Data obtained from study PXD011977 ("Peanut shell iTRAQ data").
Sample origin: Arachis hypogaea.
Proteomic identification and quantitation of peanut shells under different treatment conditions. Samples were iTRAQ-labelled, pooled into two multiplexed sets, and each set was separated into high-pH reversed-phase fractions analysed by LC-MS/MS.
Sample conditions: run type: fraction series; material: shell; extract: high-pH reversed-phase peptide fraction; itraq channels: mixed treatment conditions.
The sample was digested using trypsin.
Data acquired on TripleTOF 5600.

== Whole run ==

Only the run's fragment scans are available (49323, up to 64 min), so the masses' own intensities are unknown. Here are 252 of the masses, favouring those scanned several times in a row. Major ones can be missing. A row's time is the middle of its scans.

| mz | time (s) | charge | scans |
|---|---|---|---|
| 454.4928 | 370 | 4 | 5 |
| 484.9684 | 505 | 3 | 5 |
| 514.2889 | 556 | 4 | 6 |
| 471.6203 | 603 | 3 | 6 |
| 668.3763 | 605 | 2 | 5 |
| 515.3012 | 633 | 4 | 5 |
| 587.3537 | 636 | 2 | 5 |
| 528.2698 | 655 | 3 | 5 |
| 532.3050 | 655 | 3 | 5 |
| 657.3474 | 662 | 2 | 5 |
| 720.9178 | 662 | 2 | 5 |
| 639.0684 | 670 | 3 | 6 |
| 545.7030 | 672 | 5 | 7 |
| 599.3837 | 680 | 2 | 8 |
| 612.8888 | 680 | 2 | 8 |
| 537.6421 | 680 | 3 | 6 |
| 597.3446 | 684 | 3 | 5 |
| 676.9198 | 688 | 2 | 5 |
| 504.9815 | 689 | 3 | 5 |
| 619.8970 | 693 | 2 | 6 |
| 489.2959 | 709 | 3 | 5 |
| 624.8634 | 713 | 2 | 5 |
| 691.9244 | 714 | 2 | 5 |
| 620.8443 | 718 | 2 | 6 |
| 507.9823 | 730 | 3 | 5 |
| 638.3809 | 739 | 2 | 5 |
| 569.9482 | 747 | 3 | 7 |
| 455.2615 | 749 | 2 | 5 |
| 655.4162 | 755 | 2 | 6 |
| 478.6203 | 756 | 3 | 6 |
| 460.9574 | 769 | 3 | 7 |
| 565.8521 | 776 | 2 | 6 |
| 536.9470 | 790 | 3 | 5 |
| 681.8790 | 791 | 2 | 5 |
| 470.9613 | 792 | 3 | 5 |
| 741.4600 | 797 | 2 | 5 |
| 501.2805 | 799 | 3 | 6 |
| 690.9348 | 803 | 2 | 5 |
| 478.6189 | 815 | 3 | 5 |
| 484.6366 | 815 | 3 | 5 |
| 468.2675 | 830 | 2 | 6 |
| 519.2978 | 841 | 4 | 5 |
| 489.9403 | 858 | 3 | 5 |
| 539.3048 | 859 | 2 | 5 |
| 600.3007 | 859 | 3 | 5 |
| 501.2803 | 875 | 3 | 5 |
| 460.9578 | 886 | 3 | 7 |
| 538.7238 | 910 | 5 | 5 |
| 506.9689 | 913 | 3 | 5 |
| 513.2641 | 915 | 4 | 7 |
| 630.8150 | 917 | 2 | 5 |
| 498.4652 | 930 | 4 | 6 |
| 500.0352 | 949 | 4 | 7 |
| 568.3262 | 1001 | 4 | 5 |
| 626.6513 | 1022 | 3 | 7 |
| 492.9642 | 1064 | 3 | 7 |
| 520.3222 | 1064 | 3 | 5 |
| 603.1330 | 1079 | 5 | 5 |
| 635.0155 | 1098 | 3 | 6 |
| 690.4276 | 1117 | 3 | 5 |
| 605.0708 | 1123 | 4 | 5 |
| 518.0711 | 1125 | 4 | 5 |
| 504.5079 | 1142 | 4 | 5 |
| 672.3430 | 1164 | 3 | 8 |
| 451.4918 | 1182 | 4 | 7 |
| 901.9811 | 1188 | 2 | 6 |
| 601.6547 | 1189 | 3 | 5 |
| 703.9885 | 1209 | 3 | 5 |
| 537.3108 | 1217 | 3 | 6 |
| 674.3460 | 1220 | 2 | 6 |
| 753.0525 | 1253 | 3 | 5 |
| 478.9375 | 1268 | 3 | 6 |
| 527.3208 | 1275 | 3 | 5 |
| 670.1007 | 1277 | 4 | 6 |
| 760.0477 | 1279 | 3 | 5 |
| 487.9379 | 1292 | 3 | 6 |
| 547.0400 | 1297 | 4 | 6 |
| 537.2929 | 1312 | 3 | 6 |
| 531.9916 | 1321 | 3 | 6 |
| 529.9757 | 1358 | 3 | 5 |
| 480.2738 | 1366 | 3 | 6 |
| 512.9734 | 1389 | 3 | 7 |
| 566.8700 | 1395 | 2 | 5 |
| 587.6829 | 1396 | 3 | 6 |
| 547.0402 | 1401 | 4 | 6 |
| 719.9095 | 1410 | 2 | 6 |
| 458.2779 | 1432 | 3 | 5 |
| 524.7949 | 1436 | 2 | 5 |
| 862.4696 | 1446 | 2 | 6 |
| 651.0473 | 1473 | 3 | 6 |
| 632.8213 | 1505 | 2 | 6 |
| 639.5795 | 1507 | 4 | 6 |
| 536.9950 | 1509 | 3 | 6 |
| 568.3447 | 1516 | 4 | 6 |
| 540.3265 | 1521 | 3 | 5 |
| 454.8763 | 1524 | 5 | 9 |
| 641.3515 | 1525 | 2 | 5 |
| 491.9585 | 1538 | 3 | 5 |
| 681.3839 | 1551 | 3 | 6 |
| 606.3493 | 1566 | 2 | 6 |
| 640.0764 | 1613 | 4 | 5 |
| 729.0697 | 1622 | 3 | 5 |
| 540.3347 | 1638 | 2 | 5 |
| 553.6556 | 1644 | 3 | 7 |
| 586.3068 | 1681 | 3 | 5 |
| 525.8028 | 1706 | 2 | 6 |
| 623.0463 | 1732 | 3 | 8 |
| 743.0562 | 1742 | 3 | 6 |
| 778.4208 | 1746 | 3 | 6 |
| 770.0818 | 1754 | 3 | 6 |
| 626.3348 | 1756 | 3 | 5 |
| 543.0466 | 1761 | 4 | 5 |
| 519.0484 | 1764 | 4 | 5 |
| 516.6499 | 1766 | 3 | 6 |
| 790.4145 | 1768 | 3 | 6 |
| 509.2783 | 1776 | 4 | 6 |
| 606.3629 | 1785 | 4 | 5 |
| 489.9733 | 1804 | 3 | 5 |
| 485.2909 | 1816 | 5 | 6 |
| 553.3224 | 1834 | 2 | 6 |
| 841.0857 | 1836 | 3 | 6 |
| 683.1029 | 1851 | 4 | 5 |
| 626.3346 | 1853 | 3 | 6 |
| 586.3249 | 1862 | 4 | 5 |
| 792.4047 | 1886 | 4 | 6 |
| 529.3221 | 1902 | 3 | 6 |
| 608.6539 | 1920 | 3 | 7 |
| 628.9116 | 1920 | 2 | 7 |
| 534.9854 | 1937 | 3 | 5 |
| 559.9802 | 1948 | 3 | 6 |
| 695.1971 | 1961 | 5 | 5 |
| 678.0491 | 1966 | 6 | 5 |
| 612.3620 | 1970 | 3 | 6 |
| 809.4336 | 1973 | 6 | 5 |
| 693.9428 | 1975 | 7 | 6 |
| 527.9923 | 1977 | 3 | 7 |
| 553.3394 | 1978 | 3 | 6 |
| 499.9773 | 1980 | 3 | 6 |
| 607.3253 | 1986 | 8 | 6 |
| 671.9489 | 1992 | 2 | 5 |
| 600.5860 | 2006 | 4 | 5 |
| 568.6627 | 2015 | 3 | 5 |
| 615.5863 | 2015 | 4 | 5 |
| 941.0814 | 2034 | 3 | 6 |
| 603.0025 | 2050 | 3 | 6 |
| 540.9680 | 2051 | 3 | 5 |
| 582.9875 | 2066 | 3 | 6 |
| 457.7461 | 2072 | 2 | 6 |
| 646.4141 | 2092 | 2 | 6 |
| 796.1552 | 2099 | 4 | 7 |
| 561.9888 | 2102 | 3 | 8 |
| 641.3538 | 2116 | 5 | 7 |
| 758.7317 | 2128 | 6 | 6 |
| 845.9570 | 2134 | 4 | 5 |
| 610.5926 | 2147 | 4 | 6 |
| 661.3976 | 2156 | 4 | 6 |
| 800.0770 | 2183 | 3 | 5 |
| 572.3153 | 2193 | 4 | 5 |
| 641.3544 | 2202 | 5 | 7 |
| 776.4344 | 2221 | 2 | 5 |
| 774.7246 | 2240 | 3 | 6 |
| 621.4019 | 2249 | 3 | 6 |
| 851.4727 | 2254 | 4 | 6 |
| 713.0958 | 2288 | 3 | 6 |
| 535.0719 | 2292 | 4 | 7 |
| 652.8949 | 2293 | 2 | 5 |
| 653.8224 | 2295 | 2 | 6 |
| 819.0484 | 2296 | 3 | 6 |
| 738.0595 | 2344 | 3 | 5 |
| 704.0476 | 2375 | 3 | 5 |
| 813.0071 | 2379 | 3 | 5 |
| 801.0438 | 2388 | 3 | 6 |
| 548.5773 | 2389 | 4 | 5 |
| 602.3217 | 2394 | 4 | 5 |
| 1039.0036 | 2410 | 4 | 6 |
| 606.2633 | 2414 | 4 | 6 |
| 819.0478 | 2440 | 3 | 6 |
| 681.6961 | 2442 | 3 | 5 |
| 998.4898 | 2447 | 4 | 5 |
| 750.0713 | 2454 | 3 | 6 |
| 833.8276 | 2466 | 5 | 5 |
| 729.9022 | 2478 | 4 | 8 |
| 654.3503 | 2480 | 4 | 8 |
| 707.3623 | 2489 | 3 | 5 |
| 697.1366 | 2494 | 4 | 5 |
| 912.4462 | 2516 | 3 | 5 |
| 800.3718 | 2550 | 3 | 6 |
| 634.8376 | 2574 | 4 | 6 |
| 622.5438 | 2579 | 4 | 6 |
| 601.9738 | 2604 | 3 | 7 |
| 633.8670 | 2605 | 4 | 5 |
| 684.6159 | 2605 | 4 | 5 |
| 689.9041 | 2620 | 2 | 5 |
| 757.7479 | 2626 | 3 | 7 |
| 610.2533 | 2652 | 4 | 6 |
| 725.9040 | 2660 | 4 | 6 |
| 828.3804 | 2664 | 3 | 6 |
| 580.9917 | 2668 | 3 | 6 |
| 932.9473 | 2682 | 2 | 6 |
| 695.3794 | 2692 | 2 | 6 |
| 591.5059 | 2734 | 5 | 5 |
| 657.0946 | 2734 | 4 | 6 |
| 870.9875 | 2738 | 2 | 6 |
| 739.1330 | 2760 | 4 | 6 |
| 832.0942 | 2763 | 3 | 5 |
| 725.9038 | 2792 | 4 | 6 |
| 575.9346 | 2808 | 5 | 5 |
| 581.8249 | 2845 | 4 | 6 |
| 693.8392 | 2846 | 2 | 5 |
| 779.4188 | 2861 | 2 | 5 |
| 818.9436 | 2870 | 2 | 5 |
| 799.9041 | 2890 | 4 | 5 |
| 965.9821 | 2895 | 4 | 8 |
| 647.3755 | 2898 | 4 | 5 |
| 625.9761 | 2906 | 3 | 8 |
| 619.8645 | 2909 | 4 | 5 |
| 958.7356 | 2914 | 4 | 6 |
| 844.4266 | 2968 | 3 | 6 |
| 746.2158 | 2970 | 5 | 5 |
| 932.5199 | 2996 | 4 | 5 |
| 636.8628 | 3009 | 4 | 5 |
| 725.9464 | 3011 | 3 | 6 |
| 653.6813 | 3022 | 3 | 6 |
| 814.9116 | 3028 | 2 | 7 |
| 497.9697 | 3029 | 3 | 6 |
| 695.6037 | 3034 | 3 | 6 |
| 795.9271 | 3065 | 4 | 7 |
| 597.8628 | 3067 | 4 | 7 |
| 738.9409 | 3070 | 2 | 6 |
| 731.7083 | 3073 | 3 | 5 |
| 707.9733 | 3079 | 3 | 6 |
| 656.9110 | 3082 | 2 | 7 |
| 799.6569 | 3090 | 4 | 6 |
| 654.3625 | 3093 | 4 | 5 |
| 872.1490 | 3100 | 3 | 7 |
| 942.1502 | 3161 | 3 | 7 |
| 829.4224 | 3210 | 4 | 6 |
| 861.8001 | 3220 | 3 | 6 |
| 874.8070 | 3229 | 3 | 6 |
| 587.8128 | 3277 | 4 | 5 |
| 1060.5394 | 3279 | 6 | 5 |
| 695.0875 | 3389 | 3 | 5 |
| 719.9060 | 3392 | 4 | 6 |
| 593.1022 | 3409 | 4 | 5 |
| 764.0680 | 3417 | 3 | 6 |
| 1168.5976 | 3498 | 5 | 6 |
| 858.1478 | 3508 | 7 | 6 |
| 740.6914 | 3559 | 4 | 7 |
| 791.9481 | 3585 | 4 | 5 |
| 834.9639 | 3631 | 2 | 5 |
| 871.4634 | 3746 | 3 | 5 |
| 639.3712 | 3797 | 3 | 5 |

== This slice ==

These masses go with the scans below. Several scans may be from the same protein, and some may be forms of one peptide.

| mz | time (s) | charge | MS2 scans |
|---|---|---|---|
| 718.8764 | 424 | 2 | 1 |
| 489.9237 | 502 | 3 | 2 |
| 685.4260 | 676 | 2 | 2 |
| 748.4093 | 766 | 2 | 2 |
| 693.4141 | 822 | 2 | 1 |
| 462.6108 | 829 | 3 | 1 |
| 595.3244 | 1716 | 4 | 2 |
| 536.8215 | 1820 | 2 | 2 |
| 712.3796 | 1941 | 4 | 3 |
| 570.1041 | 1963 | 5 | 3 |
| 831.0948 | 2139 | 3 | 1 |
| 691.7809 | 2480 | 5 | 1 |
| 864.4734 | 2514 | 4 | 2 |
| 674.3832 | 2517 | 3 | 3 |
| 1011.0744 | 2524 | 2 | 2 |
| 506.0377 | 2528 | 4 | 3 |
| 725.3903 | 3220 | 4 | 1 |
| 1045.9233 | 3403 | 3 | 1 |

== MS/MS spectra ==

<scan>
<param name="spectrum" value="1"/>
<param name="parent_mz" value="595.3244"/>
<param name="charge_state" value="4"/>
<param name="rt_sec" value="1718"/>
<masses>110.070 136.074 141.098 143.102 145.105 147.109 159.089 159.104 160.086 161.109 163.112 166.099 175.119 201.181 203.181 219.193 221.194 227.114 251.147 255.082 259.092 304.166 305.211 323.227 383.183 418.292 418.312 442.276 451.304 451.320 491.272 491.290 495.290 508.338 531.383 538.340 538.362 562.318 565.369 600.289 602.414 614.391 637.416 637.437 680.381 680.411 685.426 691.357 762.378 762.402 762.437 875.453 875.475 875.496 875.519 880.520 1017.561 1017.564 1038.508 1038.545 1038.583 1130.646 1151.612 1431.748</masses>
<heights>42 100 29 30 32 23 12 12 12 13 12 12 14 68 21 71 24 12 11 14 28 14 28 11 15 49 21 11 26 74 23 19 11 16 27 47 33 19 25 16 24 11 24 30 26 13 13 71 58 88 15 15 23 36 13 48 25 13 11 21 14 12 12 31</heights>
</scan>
Peptide candidates: {"(+304.21)-LIAYDHLEGDPGLDGGK(+304.21)": "99%"}
Fragment annotation: 110.07 = Imm-H, 136.07 = Imm-Y, 305.21 = cleaved tag, 418.29 = b(1), 451.32 = y(1), 508.34 = y(2), 531.38 = b(2), 565.37 = y(3), 602.41 = b(3), 680.38 = y(4), 880.52 = b(5), 1017.56 = b(6), 1130.65 = b(7), 1431.75 = b(10)

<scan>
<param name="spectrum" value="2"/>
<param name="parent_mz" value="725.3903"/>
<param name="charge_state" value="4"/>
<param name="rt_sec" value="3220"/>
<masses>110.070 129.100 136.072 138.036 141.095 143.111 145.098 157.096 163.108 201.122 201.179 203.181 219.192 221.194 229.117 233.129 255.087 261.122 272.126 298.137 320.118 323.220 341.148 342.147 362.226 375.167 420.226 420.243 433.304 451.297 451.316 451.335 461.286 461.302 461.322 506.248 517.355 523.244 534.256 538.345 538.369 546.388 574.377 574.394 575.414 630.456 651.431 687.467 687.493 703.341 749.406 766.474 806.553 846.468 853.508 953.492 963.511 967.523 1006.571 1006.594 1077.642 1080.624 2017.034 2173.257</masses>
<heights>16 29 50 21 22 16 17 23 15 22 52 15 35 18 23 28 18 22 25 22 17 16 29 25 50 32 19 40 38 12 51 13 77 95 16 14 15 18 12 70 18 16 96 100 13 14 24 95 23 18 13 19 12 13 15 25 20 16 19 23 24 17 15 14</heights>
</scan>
Peptide candidates: {"(+304.21)-GVIIFGDAPYNFGYLNSDLSK(+304.21)": "99%"}
Fragment annotation: 341.15 = internal GDAP, 375.17 = internal PYN, 433.30 = a(2), 451.32 = y(1), 461.30 = b(2), 538.35 = y(2), 546.39 = a(3), 574.39 = b(3), 651.43 = y(3), 687.47 = b(4), 766.47 = y(4), 853.51 = y(5), 967.52 = y(6), 1006.59 = b(7), 1077.64 = b(8), 1080.62 = y(7)

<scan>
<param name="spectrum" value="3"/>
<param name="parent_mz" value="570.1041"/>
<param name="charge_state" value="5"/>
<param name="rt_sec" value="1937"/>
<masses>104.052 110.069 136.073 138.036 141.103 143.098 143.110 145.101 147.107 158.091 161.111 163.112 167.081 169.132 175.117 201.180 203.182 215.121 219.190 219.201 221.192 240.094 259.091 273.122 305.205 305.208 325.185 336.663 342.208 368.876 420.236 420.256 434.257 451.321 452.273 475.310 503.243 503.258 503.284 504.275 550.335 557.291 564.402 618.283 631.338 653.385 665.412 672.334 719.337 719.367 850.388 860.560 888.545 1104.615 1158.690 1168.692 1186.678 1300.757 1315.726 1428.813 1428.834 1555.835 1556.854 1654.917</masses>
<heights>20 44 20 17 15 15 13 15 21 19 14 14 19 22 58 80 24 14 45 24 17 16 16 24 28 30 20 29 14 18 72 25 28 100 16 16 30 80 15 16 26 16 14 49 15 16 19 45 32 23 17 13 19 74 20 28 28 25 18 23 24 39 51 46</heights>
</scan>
Peptide candidates: {"(+304.21)-DHDK(+304.21)PVQQVIVEMTDGGVDR": "99%"}
Fragment annotation: 104.05 = Imm-M, 110.07 = Imm-H, 158.09 = y(1)-NH3, 175.12 = y(1), 273.12 = y(2)-NH3, 325.19 = internal PVQ, 336.66 = b(3)^2+, 368.88 = b(4)^3+, 420.24 = b(1), 434.26 = b(6)^3+, 503.26 = y(5), 557.29 = b(2), 618.28 = y(6), 672.33 = b(3), 719.34 = y(7), 850.39 = y(8), 1104.62 = b(4), 1300.76 = b(6), 1428.81 = b(7), 1556.85 = b(8)

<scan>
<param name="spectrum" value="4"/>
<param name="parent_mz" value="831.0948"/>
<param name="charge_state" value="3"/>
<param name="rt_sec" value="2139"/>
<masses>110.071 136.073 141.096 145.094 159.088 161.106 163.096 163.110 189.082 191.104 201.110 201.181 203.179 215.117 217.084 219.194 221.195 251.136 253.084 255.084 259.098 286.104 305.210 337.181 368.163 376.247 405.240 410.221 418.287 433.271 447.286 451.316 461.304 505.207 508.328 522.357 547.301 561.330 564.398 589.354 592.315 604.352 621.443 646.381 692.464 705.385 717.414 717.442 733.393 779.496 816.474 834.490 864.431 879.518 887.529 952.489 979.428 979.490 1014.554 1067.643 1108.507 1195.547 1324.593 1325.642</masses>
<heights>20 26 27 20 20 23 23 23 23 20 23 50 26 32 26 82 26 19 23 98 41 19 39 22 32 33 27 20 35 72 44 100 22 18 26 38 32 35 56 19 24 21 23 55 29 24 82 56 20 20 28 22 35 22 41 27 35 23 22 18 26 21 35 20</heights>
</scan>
Peptide candidates: {"(+304.21)-QNWMDESEVSTDSILK(+304.21) at M+1": "99%"}
Fragment annotation: 305.21 = cleaved tag, 433.27 = b(1), 451.32 = y(1), 564.40 = y(2), 705.39 = a(3), 733.39 = b(3), 864.43 = b(4), 1067.64 = y(7), 1108.51 = b(6), 1195.55 = b(7), 1324.59 = b(8)

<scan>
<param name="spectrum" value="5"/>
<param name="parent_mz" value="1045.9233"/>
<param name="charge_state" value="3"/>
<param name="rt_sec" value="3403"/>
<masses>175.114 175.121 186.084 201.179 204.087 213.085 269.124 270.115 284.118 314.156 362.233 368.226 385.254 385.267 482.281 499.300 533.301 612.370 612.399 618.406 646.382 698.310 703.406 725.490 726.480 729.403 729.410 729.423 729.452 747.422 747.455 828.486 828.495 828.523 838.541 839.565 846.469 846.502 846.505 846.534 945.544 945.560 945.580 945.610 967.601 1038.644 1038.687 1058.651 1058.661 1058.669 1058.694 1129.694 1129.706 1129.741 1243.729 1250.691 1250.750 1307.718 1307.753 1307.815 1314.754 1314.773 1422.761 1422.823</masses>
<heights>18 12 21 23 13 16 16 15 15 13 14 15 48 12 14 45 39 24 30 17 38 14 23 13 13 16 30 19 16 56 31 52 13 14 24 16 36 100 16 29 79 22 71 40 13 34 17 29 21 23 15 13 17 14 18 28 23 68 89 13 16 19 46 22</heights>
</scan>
Peptide candidates: {"(+304.21)-GGNITVVLANAGQTLDGPDAELILNPLR": "99%"}
Fragment annotation: 175.12 = y(1), 213.09 = internal PD, 362.23 = b(1), 368.23 = y(3)-NH3, 385.25 = y(3), 482.28 = y(4)-NH3, 499.30 = y(4), 533.30 = b(3), 646.38 = b(4), 729.42 = b(5)-H2O, 747.42 = b(5), 828.49 = b(6)-H2O, 838.54 = y(7), 846.50 = b(6), 945.56 = b(7), 967.60 = y(8), 1038.64 = y(9), 1058.65 = b(8), 1129.69 = b(9), 1243.73 = b(10), 1250.69 = y(11), 1307.72 = y(12), 1314.77 = b(11), 1422.76 = y(13)

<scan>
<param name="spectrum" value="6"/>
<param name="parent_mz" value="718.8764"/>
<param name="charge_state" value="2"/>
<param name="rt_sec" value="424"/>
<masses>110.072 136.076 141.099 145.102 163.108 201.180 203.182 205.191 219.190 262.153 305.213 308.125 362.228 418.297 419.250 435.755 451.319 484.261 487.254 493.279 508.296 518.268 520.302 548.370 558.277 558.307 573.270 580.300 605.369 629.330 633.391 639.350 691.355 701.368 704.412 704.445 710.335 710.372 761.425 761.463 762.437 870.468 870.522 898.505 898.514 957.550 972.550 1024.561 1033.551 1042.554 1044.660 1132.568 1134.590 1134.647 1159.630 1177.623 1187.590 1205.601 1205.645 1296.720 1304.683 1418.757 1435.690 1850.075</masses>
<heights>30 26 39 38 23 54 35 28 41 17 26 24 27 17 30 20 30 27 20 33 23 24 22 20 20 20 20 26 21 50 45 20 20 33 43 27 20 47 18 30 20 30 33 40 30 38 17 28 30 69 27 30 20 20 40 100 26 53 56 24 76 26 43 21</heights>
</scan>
Peptide candidates: {"(+304.21)-NTLAGHSGYVN": "99%"}
Fragment annotation: 110.07 = Imm-H, 136.08 = Imm-Y, 305.21 = cleaved tag, 308.13 = internal SGY, 419.25 = b(1), 484.26 = b(7)-H2O^2+, 493.28 = b(7)^2+, 520.30 = b(2), 633.39 = b(3), 704.41 = b(4), 710.37 = parent-NH3^2+, 898.51 = b(6), 1024.56 = b(8)-H2O, 1042.55 = b(8), 1177.62 = a(9), 1187.59 = b(9)-H2O, 1205.60 = b(9), 1304.68 = b(10)

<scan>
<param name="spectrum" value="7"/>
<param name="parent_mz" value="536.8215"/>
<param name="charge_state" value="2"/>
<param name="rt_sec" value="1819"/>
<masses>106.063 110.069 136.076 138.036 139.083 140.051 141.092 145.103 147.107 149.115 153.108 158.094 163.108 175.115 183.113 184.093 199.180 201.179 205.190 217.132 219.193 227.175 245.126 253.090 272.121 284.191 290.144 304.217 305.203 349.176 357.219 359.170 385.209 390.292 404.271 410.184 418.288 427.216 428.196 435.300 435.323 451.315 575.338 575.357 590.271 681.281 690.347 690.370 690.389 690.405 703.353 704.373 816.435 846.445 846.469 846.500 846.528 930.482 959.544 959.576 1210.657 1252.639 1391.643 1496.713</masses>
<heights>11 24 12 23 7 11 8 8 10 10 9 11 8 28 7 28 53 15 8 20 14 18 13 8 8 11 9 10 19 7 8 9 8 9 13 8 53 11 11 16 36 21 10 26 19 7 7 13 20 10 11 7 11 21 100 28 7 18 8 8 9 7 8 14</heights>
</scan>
Peptide candidates: {"IIGVDILSSR": "75%"}
Fragment annotation: 158.09 = y(1)-NH3, 199.18 = a(2), 227.18 = b(2), 245.13 = y(2)-NH3, 272.12 = internal GVD, 385.21 = internal IGVD, 575.36 = y(5), 690.37 = y(6), 846.47 = y(8), 959.54 = y(9)

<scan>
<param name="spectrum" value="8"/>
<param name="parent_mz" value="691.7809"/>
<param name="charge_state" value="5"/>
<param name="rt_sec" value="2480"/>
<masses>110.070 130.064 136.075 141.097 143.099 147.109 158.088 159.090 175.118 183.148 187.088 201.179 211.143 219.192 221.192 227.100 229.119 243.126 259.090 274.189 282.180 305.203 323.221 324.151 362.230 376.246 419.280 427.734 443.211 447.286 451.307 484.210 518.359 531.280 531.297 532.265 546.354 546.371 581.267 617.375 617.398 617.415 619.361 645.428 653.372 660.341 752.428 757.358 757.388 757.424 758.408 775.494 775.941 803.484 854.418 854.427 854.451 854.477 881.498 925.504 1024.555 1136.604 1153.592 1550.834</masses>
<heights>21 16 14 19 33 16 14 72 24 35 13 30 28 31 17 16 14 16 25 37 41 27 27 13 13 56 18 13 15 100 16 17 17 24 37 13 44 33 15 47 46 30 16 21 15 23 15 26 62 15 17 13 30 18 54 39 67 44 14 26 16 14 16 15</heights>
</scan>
Peptide candidates: {"(+304.21)-AAVAWEEGK(+304.21)PLAIEEVEVAPPEAGEVR": "99%"}
Fragment annotation: 159.09 = Imm-W, 175.12 = y(1), 274.19 = y(2), 282.18 = internal PLA, 376.25 = b(1), 443.21 = internal AIEE, 447.29 = b(2), 518.36 = a(3), 531.28 = y(5), 546.35 = b(3), 617.40 = b(4), 660.34 = y(6), 757.39 = y(7), 775.94 = b(9)^2+, 803.48 = b(5), 854.43 = y(8), 1024.56 = y(10), 1153.59 = y(11)

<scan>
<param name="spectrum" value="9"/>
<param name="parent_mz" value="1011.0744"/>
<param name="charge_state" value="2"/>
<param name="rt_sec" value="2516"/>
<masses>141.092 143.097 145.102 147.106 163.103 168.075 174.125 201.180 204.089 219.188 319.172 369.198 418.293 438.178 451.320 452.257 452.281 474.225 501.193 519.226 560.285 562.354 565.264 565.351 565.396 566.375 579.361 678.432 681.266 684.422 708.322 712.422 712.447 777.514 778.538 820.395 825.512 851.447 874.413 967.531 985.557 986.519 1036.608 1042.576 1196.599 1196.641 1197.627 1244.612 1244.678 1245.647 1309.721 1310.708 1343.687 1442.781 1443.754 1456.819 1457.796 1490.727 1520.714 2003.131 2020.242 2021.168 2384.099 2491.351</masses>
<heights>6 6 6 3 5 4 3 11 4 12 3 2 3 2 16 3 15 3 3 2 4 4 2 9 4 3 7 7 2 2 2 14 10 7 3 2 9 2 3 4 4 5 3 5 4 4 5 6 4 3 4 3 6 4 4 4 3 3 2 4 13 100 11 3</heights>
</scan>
Peptide candidates: {"(+304.21)-FLFIC(+57.02)GSDVVQK(+304.21)": "99%"}
Fragment annotation: 451.32 = y(1), 452.28 = b(1), 562.35 = y(2)-NH3, 678.43 = y(3), 712.42 = b(3), 777.51 = y(4), 825.51 = b(4), 967.53 = b(5)-H2O, 985.56 = b(5), 1036.61 = y(7), 1042.58 = b(6), 1196.64 = y(8), 1244.61 = b(8), 1309.72 = y(9), 1343.69 = b(9), 1442.78 = b(10)

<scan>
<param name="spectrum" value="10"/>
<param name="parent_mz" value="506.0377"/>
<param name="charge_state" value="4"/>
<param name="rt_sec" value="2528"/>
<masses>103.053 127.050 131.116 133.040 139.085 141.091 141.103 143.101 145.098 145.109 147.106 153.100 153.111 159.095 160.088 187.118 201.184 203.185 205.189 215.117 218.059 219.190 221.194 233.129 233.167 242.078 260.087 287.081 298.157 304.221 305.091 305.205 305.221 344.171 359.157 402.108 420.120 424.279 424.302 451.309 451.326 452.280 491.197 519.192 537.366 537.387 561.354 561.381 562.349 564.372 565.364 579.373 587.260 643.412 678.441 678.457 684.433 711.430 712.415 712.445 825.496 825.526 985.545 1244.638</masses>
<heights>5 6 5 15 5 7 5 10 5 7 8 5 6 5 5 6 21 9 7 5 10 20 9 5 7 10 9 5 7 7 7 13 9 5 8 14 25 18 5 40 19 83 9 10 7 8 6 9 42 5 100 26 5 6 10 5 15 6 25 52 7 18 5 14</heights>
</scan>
The same neutral mass as scan 9, in a different charge state and at about the same time. Recurring here: that scan's b(1), b(4), b(5), b(8), y(1) and y(3).
Peptide candidates: {"(+304.21)-FLFIC(+57.02)GSDVVQK(+304.21)": "99%"}
Fragment annotation: 218.06 = internal C(+57.02)G, 242.08 = internal GSD-H2O, 260.09 = internal GSD, 287.08 = internal C(+57.02)GS-H2O, 305.09 = internal C(+57.02)GS, 359.16 = internal GSDV, 420.12 = internal C(+57.02)GSD, 424.28 = a(1), 451.33 = y(1), 452.28 = b(1), 537.37 = a(2), 562.35 = y(2)-NH3, 565.36 = b(2), 579.37 = y(2), 678.44 = y(3), 684.43 = a(3), 712.45 = b(3), 825.53 = b(4), 985.55 = b(5), 1244.64 = b(8)

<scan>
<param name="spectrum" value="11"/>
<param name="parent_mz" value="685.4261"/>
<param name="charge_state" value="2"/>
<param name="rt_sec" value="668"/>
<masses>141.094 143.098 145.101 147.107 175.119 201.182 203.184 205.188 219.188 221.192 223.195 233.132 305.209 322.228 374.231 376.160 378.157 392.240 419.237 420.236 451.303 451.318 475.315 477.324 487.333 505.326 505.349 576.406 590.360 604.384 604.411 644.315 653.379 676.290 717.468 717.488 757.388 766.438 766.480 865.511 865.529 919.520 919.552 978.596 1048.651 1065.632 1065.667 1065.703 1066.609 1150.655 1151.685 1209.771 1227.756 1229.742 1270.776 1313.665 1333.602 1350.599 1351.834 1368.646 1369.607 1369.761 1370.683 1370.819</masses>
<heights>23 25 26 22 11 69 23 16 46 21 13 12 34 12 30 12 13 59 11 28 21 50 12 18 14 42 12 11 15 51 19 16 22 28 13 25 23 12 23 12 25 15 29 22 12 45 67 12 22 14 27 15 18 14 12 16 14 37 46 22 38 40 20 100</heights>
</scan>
Peptide candidates: {"(+304.21)-SIVISDK(+304.21)": "90%"}
Fragment annotation: 392.24 = b(1), 451.32 = y(1), 505.33 = b(2), 576.41 = a(3), 653.38 = y(3), 717.49 = b(4), 865.53 = y(5), 919.55 = b(6), 978.60 = y(6)

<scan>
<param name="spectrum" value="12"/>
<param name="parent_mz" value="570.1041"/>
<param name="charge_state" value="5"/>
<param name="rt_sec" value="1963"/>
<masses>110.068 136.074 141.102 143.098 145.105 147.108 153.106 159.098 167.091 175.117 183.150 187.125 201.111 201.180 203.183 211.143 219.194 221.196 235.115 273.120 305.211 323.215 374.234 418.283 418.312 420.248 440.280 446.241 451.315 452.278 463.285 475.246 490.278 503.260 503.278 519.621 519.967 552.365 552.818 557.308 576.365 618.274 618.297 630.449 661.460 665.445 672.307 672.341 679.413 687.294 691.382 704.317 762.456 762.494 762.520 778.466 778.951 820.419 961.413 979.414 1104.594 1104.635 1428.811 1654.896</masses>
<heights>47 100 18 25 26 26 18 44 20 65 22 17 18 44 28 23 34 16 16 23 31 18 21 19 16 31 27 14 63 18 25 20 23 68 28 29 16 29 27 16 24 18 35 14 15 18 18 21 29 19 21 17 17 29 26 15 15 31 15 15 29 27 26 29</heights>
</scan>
Same precursor as scan 3 and at about the same time. Recurring here: scan 3's b(4), b(7), y(1), y(5) and y(6).
Peptide candidates: {"(+304.21)-DHDK(+304.21)PVQQVIVEMTDGGVDR": "99%"}
Fragment annotation: 175.12 = y(1), 273.12 = y(2)-NH3, 305.21 = cleaved tag, 420.25 = b(1), 446.24 = y(4), 503.26 = y(5), 519.62 = b(8)^3+, 552.82 = b(4)^2+, 557.31 = b(2), 618.27 = y(6), 778.95 = b(8)^2+, 961.41 = y(9)-H2O, 979.41 = y(9), 1104.64 = b(4), 1428.81 = b(7)

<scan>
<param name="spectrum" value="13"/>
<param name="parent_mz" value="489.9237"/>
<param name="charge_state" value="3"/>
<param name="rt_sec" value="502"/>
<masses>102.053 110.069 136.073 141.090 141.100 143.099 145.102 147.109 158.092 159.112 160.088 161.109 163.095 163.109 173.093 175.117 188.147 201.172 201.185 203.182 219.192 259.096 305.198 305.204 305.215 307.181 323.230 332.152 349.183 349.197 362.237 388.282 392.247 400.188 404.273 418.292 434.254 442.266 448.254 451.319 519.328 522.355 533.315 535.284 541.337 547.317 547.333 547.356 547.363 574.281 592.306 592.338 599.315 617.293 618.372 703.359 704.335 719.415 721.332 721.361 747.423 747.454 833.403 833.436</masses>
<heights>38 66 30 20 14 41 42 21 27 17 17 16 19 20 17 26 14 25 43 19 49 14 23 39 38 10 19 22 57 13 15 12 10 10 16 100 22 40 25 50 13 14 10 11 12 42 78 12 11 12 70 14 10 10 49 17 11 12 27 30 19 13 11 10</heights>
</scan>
Peptide candidates: {"(+304.21)-IEAEEGSVSSR": "99%"}
Fragment annotation: 158.09 = y(1)-NH3, 175.12 = y(1), 305.22 = cleaved tag, 332.15 = y(3)-NH3, 349.18 = y(3), 418.29 = b(1), 448.25 = y(4), 535.28 = y(5), 547.33 = b(2), 592.31 = y(6), 618.37 = b(3), 704.34 = y(7)-NH3, 721.36 = y(7), 747.42 = b(4)

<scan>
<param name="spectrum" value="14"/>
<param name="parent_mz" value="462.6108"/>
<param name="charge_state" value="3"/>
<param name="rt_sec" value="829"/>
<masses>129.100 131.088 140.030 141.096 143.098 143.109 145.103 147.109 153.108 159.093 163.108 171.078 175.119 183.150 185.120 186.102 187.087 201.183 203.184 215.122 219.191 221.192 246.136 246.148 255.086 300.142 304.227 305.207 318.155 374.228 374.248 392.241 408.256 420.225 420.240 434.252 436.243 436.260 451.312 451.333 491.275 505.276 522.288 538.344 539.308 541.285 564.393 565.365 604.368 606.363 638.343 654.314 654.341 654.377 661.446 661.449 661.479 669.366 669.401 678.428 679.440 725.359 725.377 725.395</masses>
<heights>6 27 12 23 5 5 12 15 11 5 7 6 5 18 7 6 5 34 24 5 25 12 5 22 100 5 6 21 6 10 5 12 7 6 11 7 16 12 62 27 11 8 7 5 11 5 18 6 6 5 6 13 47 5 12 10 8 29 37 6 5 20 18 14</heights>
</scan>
Peptide candidates: {"(+304.21)-SFDAPIK(+304.21)": "50%", "(+304.21)-SFDAPLK(+304.21)": "50%"}
Fragment annotation for the first candidate: 392.24 = b(1), 451.31 = y(1), 539.31 = b(2), 564.39 = y(2), 654.34 = b(3), 661.45 = y(3), 725.38 = b(4)

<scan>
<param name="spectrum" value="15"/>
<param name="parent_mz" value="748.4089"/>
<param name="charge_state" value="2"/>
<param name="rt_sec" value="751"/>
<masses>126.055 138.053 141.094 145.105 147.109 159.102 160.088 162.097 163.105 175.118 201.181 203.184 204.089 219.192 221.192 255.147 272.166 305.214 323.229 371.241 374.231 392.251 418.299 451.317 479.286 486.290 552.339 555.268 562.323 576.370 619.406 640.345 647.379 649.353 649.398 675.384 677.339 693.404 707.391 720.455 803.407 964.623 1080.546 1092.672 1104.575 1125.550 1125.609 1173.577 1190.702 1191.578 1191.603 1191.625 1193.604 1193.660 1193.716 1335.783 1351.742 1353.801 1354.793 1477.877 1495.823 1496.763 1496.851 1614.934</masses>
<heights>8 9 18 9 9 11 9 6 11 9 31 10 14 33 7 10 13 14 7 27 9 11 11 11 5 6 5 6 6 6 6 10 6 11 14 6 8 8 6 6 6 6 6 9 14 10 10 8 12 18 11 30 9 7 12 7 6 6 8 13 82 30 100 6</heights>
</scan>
Peptide candidates: {"(+304.21)-SSTLYGPDVPR": "85%"}
Fragment annotation: 175.12 = y(1), 255.15 = y(2)-NH3, 305.21 = cleaved tag, 371.24 = y(3), 392.25 = b(1), 479.29 = b(2), 552.34 = a(3), 562.32 = b(3)-H2O, 640.35 = y(6), 693.40 = b(4), 803.41 = y(7), 1104.58 = y(10)

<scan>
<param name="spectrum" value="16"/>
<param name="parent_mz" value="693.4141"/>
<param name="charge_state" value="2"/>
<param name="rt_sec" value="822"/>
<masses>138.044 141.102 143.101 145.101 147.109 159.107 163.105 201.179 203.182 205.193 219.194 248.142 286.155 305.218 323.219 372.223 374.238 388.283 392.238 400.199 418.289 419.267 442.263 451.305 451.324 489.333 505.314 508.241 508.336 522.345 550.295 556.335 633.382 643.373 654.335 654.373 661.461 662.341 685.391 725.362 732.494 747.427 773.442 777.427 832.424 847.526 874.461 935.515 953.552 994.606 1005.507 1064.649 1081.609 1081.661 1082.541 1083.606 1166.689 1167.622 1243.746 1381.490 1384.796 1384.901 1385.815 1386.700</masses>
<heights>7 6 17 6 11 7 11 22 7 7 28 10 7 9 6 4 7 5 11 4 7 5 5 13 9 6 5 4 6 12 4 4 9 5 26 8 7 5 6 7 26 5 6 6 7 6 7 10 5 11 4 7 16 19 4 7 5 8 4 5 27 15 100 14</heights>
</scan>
Peptide candidates: {"(+304.21)-SFDAPIK(+304.21)": "50%", "(+304.21)-SFDAPLK(+304.21)": "50%"}
Fragment annotation for the first candidate: 392.24 = b(1), 451.32 = y(1), 654.34 = b(3), 661.46 = y(3), 732.49 = y(4), 847.53 = y(5), 935.52 = b(6), 994.61 = y(6)

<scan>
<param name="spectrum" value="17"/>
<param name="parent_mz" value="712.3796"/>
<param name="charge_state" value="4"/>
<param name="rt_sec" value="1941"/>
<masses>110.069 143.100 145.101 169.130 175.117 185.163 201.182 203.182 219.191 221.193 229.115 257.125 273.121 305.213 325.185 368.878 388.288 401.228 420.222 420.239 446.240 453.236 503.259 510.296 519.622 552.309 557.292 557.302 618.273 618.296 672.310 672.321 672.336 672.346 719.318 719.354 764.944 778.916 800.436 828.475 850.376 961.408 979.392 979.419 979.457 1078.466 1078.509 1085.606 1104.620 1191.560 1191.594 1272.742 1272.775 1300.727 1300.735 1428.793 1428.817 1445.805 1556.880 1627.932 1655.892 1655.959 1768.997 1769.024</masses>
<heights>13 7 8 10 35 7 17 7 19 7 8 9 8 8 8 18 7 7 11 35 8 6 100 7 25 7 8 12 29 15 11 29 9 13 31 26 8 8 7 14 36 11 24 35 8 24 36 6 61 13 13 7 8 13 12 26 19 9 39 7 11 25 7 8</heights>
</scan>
The same neutral mass as scan 3, in a different charge state and at about the same time. Shared peaks include scan 3's b(4)^3+, b(6), b(7), b(8), y(1), y(5), y(6) and y(8).
Peptide candidates: {"(+304.21)-DHDK(+304.21)PVQQVIVEMTDGGVDR": "99%"}
Fragment annotation: 110.07 = Imm-H, 175.12 = y(1), 257.13 = internal QQ, 273.12 = y(2)-NH3, 305.21 = cleaved tag, 325.19 = internal PVQ, 368.88 = b(4)^3+, 401.23 = b(5)^3+, 420.24 = b(1), 446.24 = y(4), 503.26 = y(5), 519.62 = b(8)^3+, 552.31 = internal PVQQV, 557.30 = b(2), 618.27 = y(6), 672.32 = b(3), 719.32 = y(7), 828.48 = b(9)^2+, 850.38 = y(8), 961.41 = y(9)-H2O, 979.42 = y(9), 1078.47 = y(10), 1104.62 = b(4), 1191.56 = y(11), 1272.74 = a(6), 1300.74 = b(6), 1428.82 = b(7), 1556.88 = b(8), 1627.93 = a(9), 1655.96 = b(9), 1769.02 = b(10)

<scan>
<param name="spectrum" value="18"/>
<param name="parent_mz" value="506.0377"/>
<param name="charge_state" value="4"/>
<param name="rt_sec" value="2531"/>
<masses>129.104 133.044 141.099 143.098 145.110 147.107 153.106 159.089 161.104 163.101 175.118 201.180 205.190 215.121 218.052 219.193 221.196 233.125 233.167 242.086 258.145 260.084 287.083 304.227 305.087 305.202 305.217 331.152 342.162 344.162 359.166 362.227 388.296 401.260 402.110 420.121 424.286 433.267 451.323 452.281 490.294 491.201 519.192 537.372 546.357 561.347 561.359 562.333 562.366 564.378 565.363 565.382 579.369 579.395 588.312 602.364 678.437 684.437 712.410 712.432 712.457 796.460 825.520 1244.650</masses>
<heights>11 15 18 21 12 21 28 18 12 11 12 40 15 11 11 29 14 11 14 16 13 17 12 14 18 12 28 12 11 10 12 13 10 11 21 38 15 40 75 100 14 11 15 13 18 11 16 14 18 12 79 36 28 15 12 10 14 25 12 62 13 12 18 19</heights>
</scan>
The same precursor as scan 10 and at about the same time. The peaks in common include scan 10's b(1), b(2), b(3), b(4), b(8), y(1), y(2) and y(3).
Peptide candidates: {"(+304.21)-FLFIC(+57.02)GSDVVQK(+304.21)": "99%"}
Fragment annotation: 133.04 = Imm-C(cam), 420.12 = internal C(+57.02)GSD, 424.29 = a(1), 451.32 = y(1), 452.28 = b(1), 490.29 = y(6)^2+, 537.37 = a(2), 565.36 = b(2), 579.37 = y(2), 678.44 = y(3), 684.44 = a(3), 712.43 = b(3), 825.52 = b(4), 1244.65 = b(8)

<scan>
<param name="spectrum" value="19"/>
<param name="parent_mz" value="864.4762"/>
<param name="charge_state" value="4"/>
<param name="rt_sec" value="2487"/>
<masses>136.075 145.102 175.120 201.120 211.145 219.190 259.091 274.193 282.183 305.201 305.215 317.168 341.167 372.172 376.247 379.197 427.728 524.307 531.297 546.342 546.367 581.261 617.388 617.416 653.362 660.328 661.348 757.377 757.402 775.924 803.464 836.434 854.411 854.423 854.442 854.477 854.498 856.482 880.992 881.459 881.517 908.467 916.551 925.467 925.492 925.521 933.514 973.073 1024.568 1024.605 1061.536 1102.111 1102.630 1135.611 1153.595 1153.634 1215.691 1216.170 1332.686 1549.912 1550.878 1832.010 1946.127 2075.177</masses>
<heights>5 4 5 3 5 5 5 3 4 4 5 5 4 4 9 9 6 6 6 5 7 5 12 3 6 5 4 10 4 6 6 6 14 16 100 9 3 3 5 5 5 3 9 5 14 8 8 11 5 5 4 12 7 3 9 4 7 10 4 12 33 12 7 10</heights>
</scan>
The same neutral mass as scan 8, in a different charge state and at about the same time. Shared peaks include scan 8's b(1), b(4), y(1), y(2), y(6), y(7), y(8) and y(11).
Peptide candidates: {"(+304.21)-AAVAWEEGK(+304.21)PLAIEEVEVAPPEAGEVR": "99%"}
Fragment annotation: 175.12 = y(1), 211.15 = internal PL, 259.09 = internal EE, 274.19 = y(2), 282.18 = internal PLA, 305.22 = cleaved tag, 376.25 = b(1), 379.20 = y(7)^2+, 427.73 = y(8)^2+, 524.31 = internal PLAIE, 531.30 = y(5), 617.39 = b(4), 660.33 = y(6), 757.38 = y(7), 803.46 = b(5), 836.43 = y(8)-H2O, 854.44 = y(8), 925.47 = y(9), 973.07 = b(13)^2+, 1061.54 = b(7), 1102.11 = b(15)^2+, 1153.60 = y(11), 1216.17 = b(17)^2+, 1550.88 = b(9)

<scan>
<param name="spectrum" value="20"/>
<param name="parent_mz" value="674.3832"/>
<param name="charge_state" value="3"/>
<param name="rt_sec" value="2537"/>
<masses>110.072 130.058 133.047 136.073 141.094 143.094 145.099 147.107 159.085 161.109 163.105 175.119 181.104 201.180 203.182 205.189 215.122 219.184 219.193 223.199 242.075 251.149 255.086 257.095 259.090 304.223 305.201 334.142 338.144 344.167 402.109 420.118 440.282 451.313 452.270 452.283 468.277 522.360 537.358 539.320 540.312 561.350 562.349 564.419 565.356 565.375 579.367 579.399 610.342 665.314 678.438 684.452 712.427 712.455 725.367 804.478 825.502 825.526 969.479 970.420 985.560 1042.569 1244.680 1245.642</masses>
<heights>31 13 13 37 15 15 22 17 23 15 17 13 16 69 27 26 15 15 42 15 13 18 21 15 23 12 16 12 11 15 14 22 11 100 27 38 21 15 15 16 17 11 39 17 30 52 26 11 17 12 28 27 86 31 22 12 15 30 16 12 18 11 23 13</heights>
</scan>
The same neutral mass as scan 10, at another charge and at about the same time. Shared peaks include scan 10's b(1), b(2), b(4), b(5), y(2) and y(3).
Peptide candidates: {"(+304.21)-FLFIC(+57.02)GSDVVQK(+304.21)": "99%"}
Fragment annotation: 451.31 = y(1), 452.28 = b(1), 537.36 = a(2), 562.35 = y(2)-NH3, 565.36 = b(2), 579.37 = y(2), 678.44 = y(3), 684.45 = a(3), 712.43 = b(3), 825.53 = b(4), 985.56 = b(5), 1042.57 = b(6)

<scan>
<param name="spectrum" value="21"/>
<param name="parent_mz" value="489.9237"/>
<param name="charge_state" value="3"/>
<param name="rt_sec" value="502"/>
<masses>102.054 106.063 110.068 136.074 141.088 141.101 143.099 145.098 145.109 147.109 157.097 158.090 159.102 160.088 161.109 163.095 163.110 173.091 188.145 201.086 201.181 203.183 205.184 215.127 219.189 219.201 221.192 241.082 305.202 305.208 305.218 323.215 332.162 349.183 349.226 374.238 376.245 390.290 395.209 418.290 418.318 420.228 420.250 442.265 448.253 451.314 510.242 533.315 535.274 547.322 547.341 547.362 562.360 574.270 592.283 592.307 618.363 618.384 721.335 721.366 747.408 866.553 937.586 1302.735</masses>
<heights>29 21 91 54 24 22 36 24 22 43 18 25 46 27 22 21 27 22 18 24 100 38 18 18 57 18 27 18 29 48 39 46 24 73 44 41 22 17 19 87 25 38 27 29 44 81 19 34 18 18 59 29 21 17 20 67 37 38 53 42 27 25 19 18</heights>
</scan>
The same precursor as scan 13 and at about the same time. The peaks in common include scan 13's b(1), b(2), b(3), b(4), y(3), y(4), y(5) and y(6).
Peptide candidates: {"(+304.21)-IEAEEGSVSSR": "99%"}
Fragment annotation: 102.05 = Imm-E, 158.09 = y(1)-NH3, 332.16 = y(3)-NH3, 349.18 = y(3), 418.29 = b(1), 448.25 = y(4), 535.27 = y(5), 547.34 = b(2), 592.31 = y(6), 618.38 = b(3), 721.34 = y(7), 747.41 = b(4)

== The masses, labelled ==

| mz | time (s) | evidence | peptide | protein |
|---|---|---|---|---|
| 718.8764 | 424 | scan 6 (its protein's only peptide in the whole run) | (+304.21)-NTLAGHSGYVN | Uncharacterized protein (A0A444Z0X7) (rests on one peptide) |
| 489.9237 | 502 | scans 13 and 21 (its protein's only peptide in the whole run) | (+304.21)-IEAEEGSVSSR | DUF7906 domain-containing protein (A0A445EMB8) (rests on one peptide) |
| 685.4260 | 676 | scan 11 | (+304.21)-SIVISDK(+304.21) | Basic 7S globulin (A0A444XQ96) |
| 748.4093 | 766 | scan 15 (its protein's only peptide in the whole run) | (+304.21)-SSTLYGPDVPR | alpha-glucosidase (A0A445DIF6) (rests on one peptide) |
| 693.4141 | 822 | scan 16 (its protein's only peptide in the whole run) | (+304.21)-SFDAPIK(+304.21) (I or L uncertain) | Aminopeptidase P N-terminal domain-containing protein (A0A445BL65) (rests on one peptide) |
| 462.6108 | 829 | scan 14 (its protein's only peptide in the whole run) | (+304.21)-SFDAPIK(+304.21) (I or L uncertain) | Aminopeptidase P N-terminal domain-containing protein (A0A445BL65) (rests on one peptide) |
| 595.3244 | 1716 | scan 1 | (+304.21)-LIAYDHLEGDPGLDGGK(+304.21) | SEC7 domain-containing protein (A0A444ZAW5) |
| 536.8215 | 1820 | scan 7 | IIGVDILSSR (uncertain) | Alcohol dehydrogenase 1 (A0A444Y8L6), if the peptide is right |
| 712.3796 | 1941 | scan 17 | (+304.21)-DHDK(+304.21)PVQQVIVEMTDGGVDR | Alcohol dehydrogenase 1 (A0A444Y8L6) |
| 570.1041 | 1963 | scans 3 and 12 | (+304.21)-DHDK(+304.21)PVQQVIVEMTDGGVDR | Alcohol dehydrogenase 1 (A0A444Y8L6) |
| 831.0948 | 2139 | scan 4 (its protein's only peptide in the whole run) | (+304.21)-QNWMDESEVSTDSILK(+304.21) at M+1 | DUF7906 domain-containing protein (A0A445EMB8) (rests on one peptide) |
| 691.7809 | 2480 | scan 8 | (+304.21)-AAVAWEEGK(+304.21)PLAIEEVEVAPPEAGEVR | Alcohol dehydrogenase 1 (A0A444Y8L6) |
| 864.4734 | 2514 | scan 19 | (+304.21)-AAVAWEEGK(+304.21)PLAIEEVEVAPPEAGEVR | Alcohol dehydrogenase 1 (A0A444Y8L6) |
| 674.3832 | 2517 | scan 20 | (+304.21)-FLFIC(+57.02)GSDVVQK(+304.21) | Basic 7S globulin (A0A444XQ96) |
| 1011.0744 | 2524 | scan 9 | (+304.21)-FLFIC(+57.02)GSDVVQK(+304.21) | Basic 7S globulin (A0A444XQ96) |
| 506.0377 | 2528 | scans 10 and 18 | (+304.21)-FLFIC(+57.02)GSDVVQK(+304.21) | Basic 7S globulin (A0A444XQ96) |
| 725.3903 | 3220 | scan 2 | (+304.21)-GVIIFGDAPYNFGYLNSDLSK(+304.21) | Basic 7S globulin (A0A444XQ96) |
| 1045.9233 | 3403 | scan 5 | (+304.21)-GGNITVVLANAGQTLDGPDAELILNPLR | SEC7 domain-containing protein (A0A444ZAW5) |

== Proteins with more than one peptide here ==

- Scans 1 and 5: 2 peptides of SEC7 domain-containing protein (Ahy_B04g068880, A0A444ZAW5). These scans cover residues 84-111 and 132-148 of its 1757 residues.
- Scans 2, 9, 10, 11, 18 and 20: 3 peptides of Basic 7S globulin (Ahy_B09g097769, A0A444XQ96). These scans cover residues 161-172, 218-238 and 271-277 of its 454 residues.
- Scans 3, 8, 12, 17 and 19: 2 peptides of Alcohol dehydrogenase 1 (Ahy_B08g094338, A0A444Y8L6). These scans cover residues 14-40 and 251-270 of its 382 residues. Scan 7 may belong here too.
- Scans 4, 13 and 21: 2 peptides of DUF7906 domain-containing protein (Ahy_A01g001087, A0A445EMB8). These scans cover residues 278-288 and 468-483 of its 830 residues.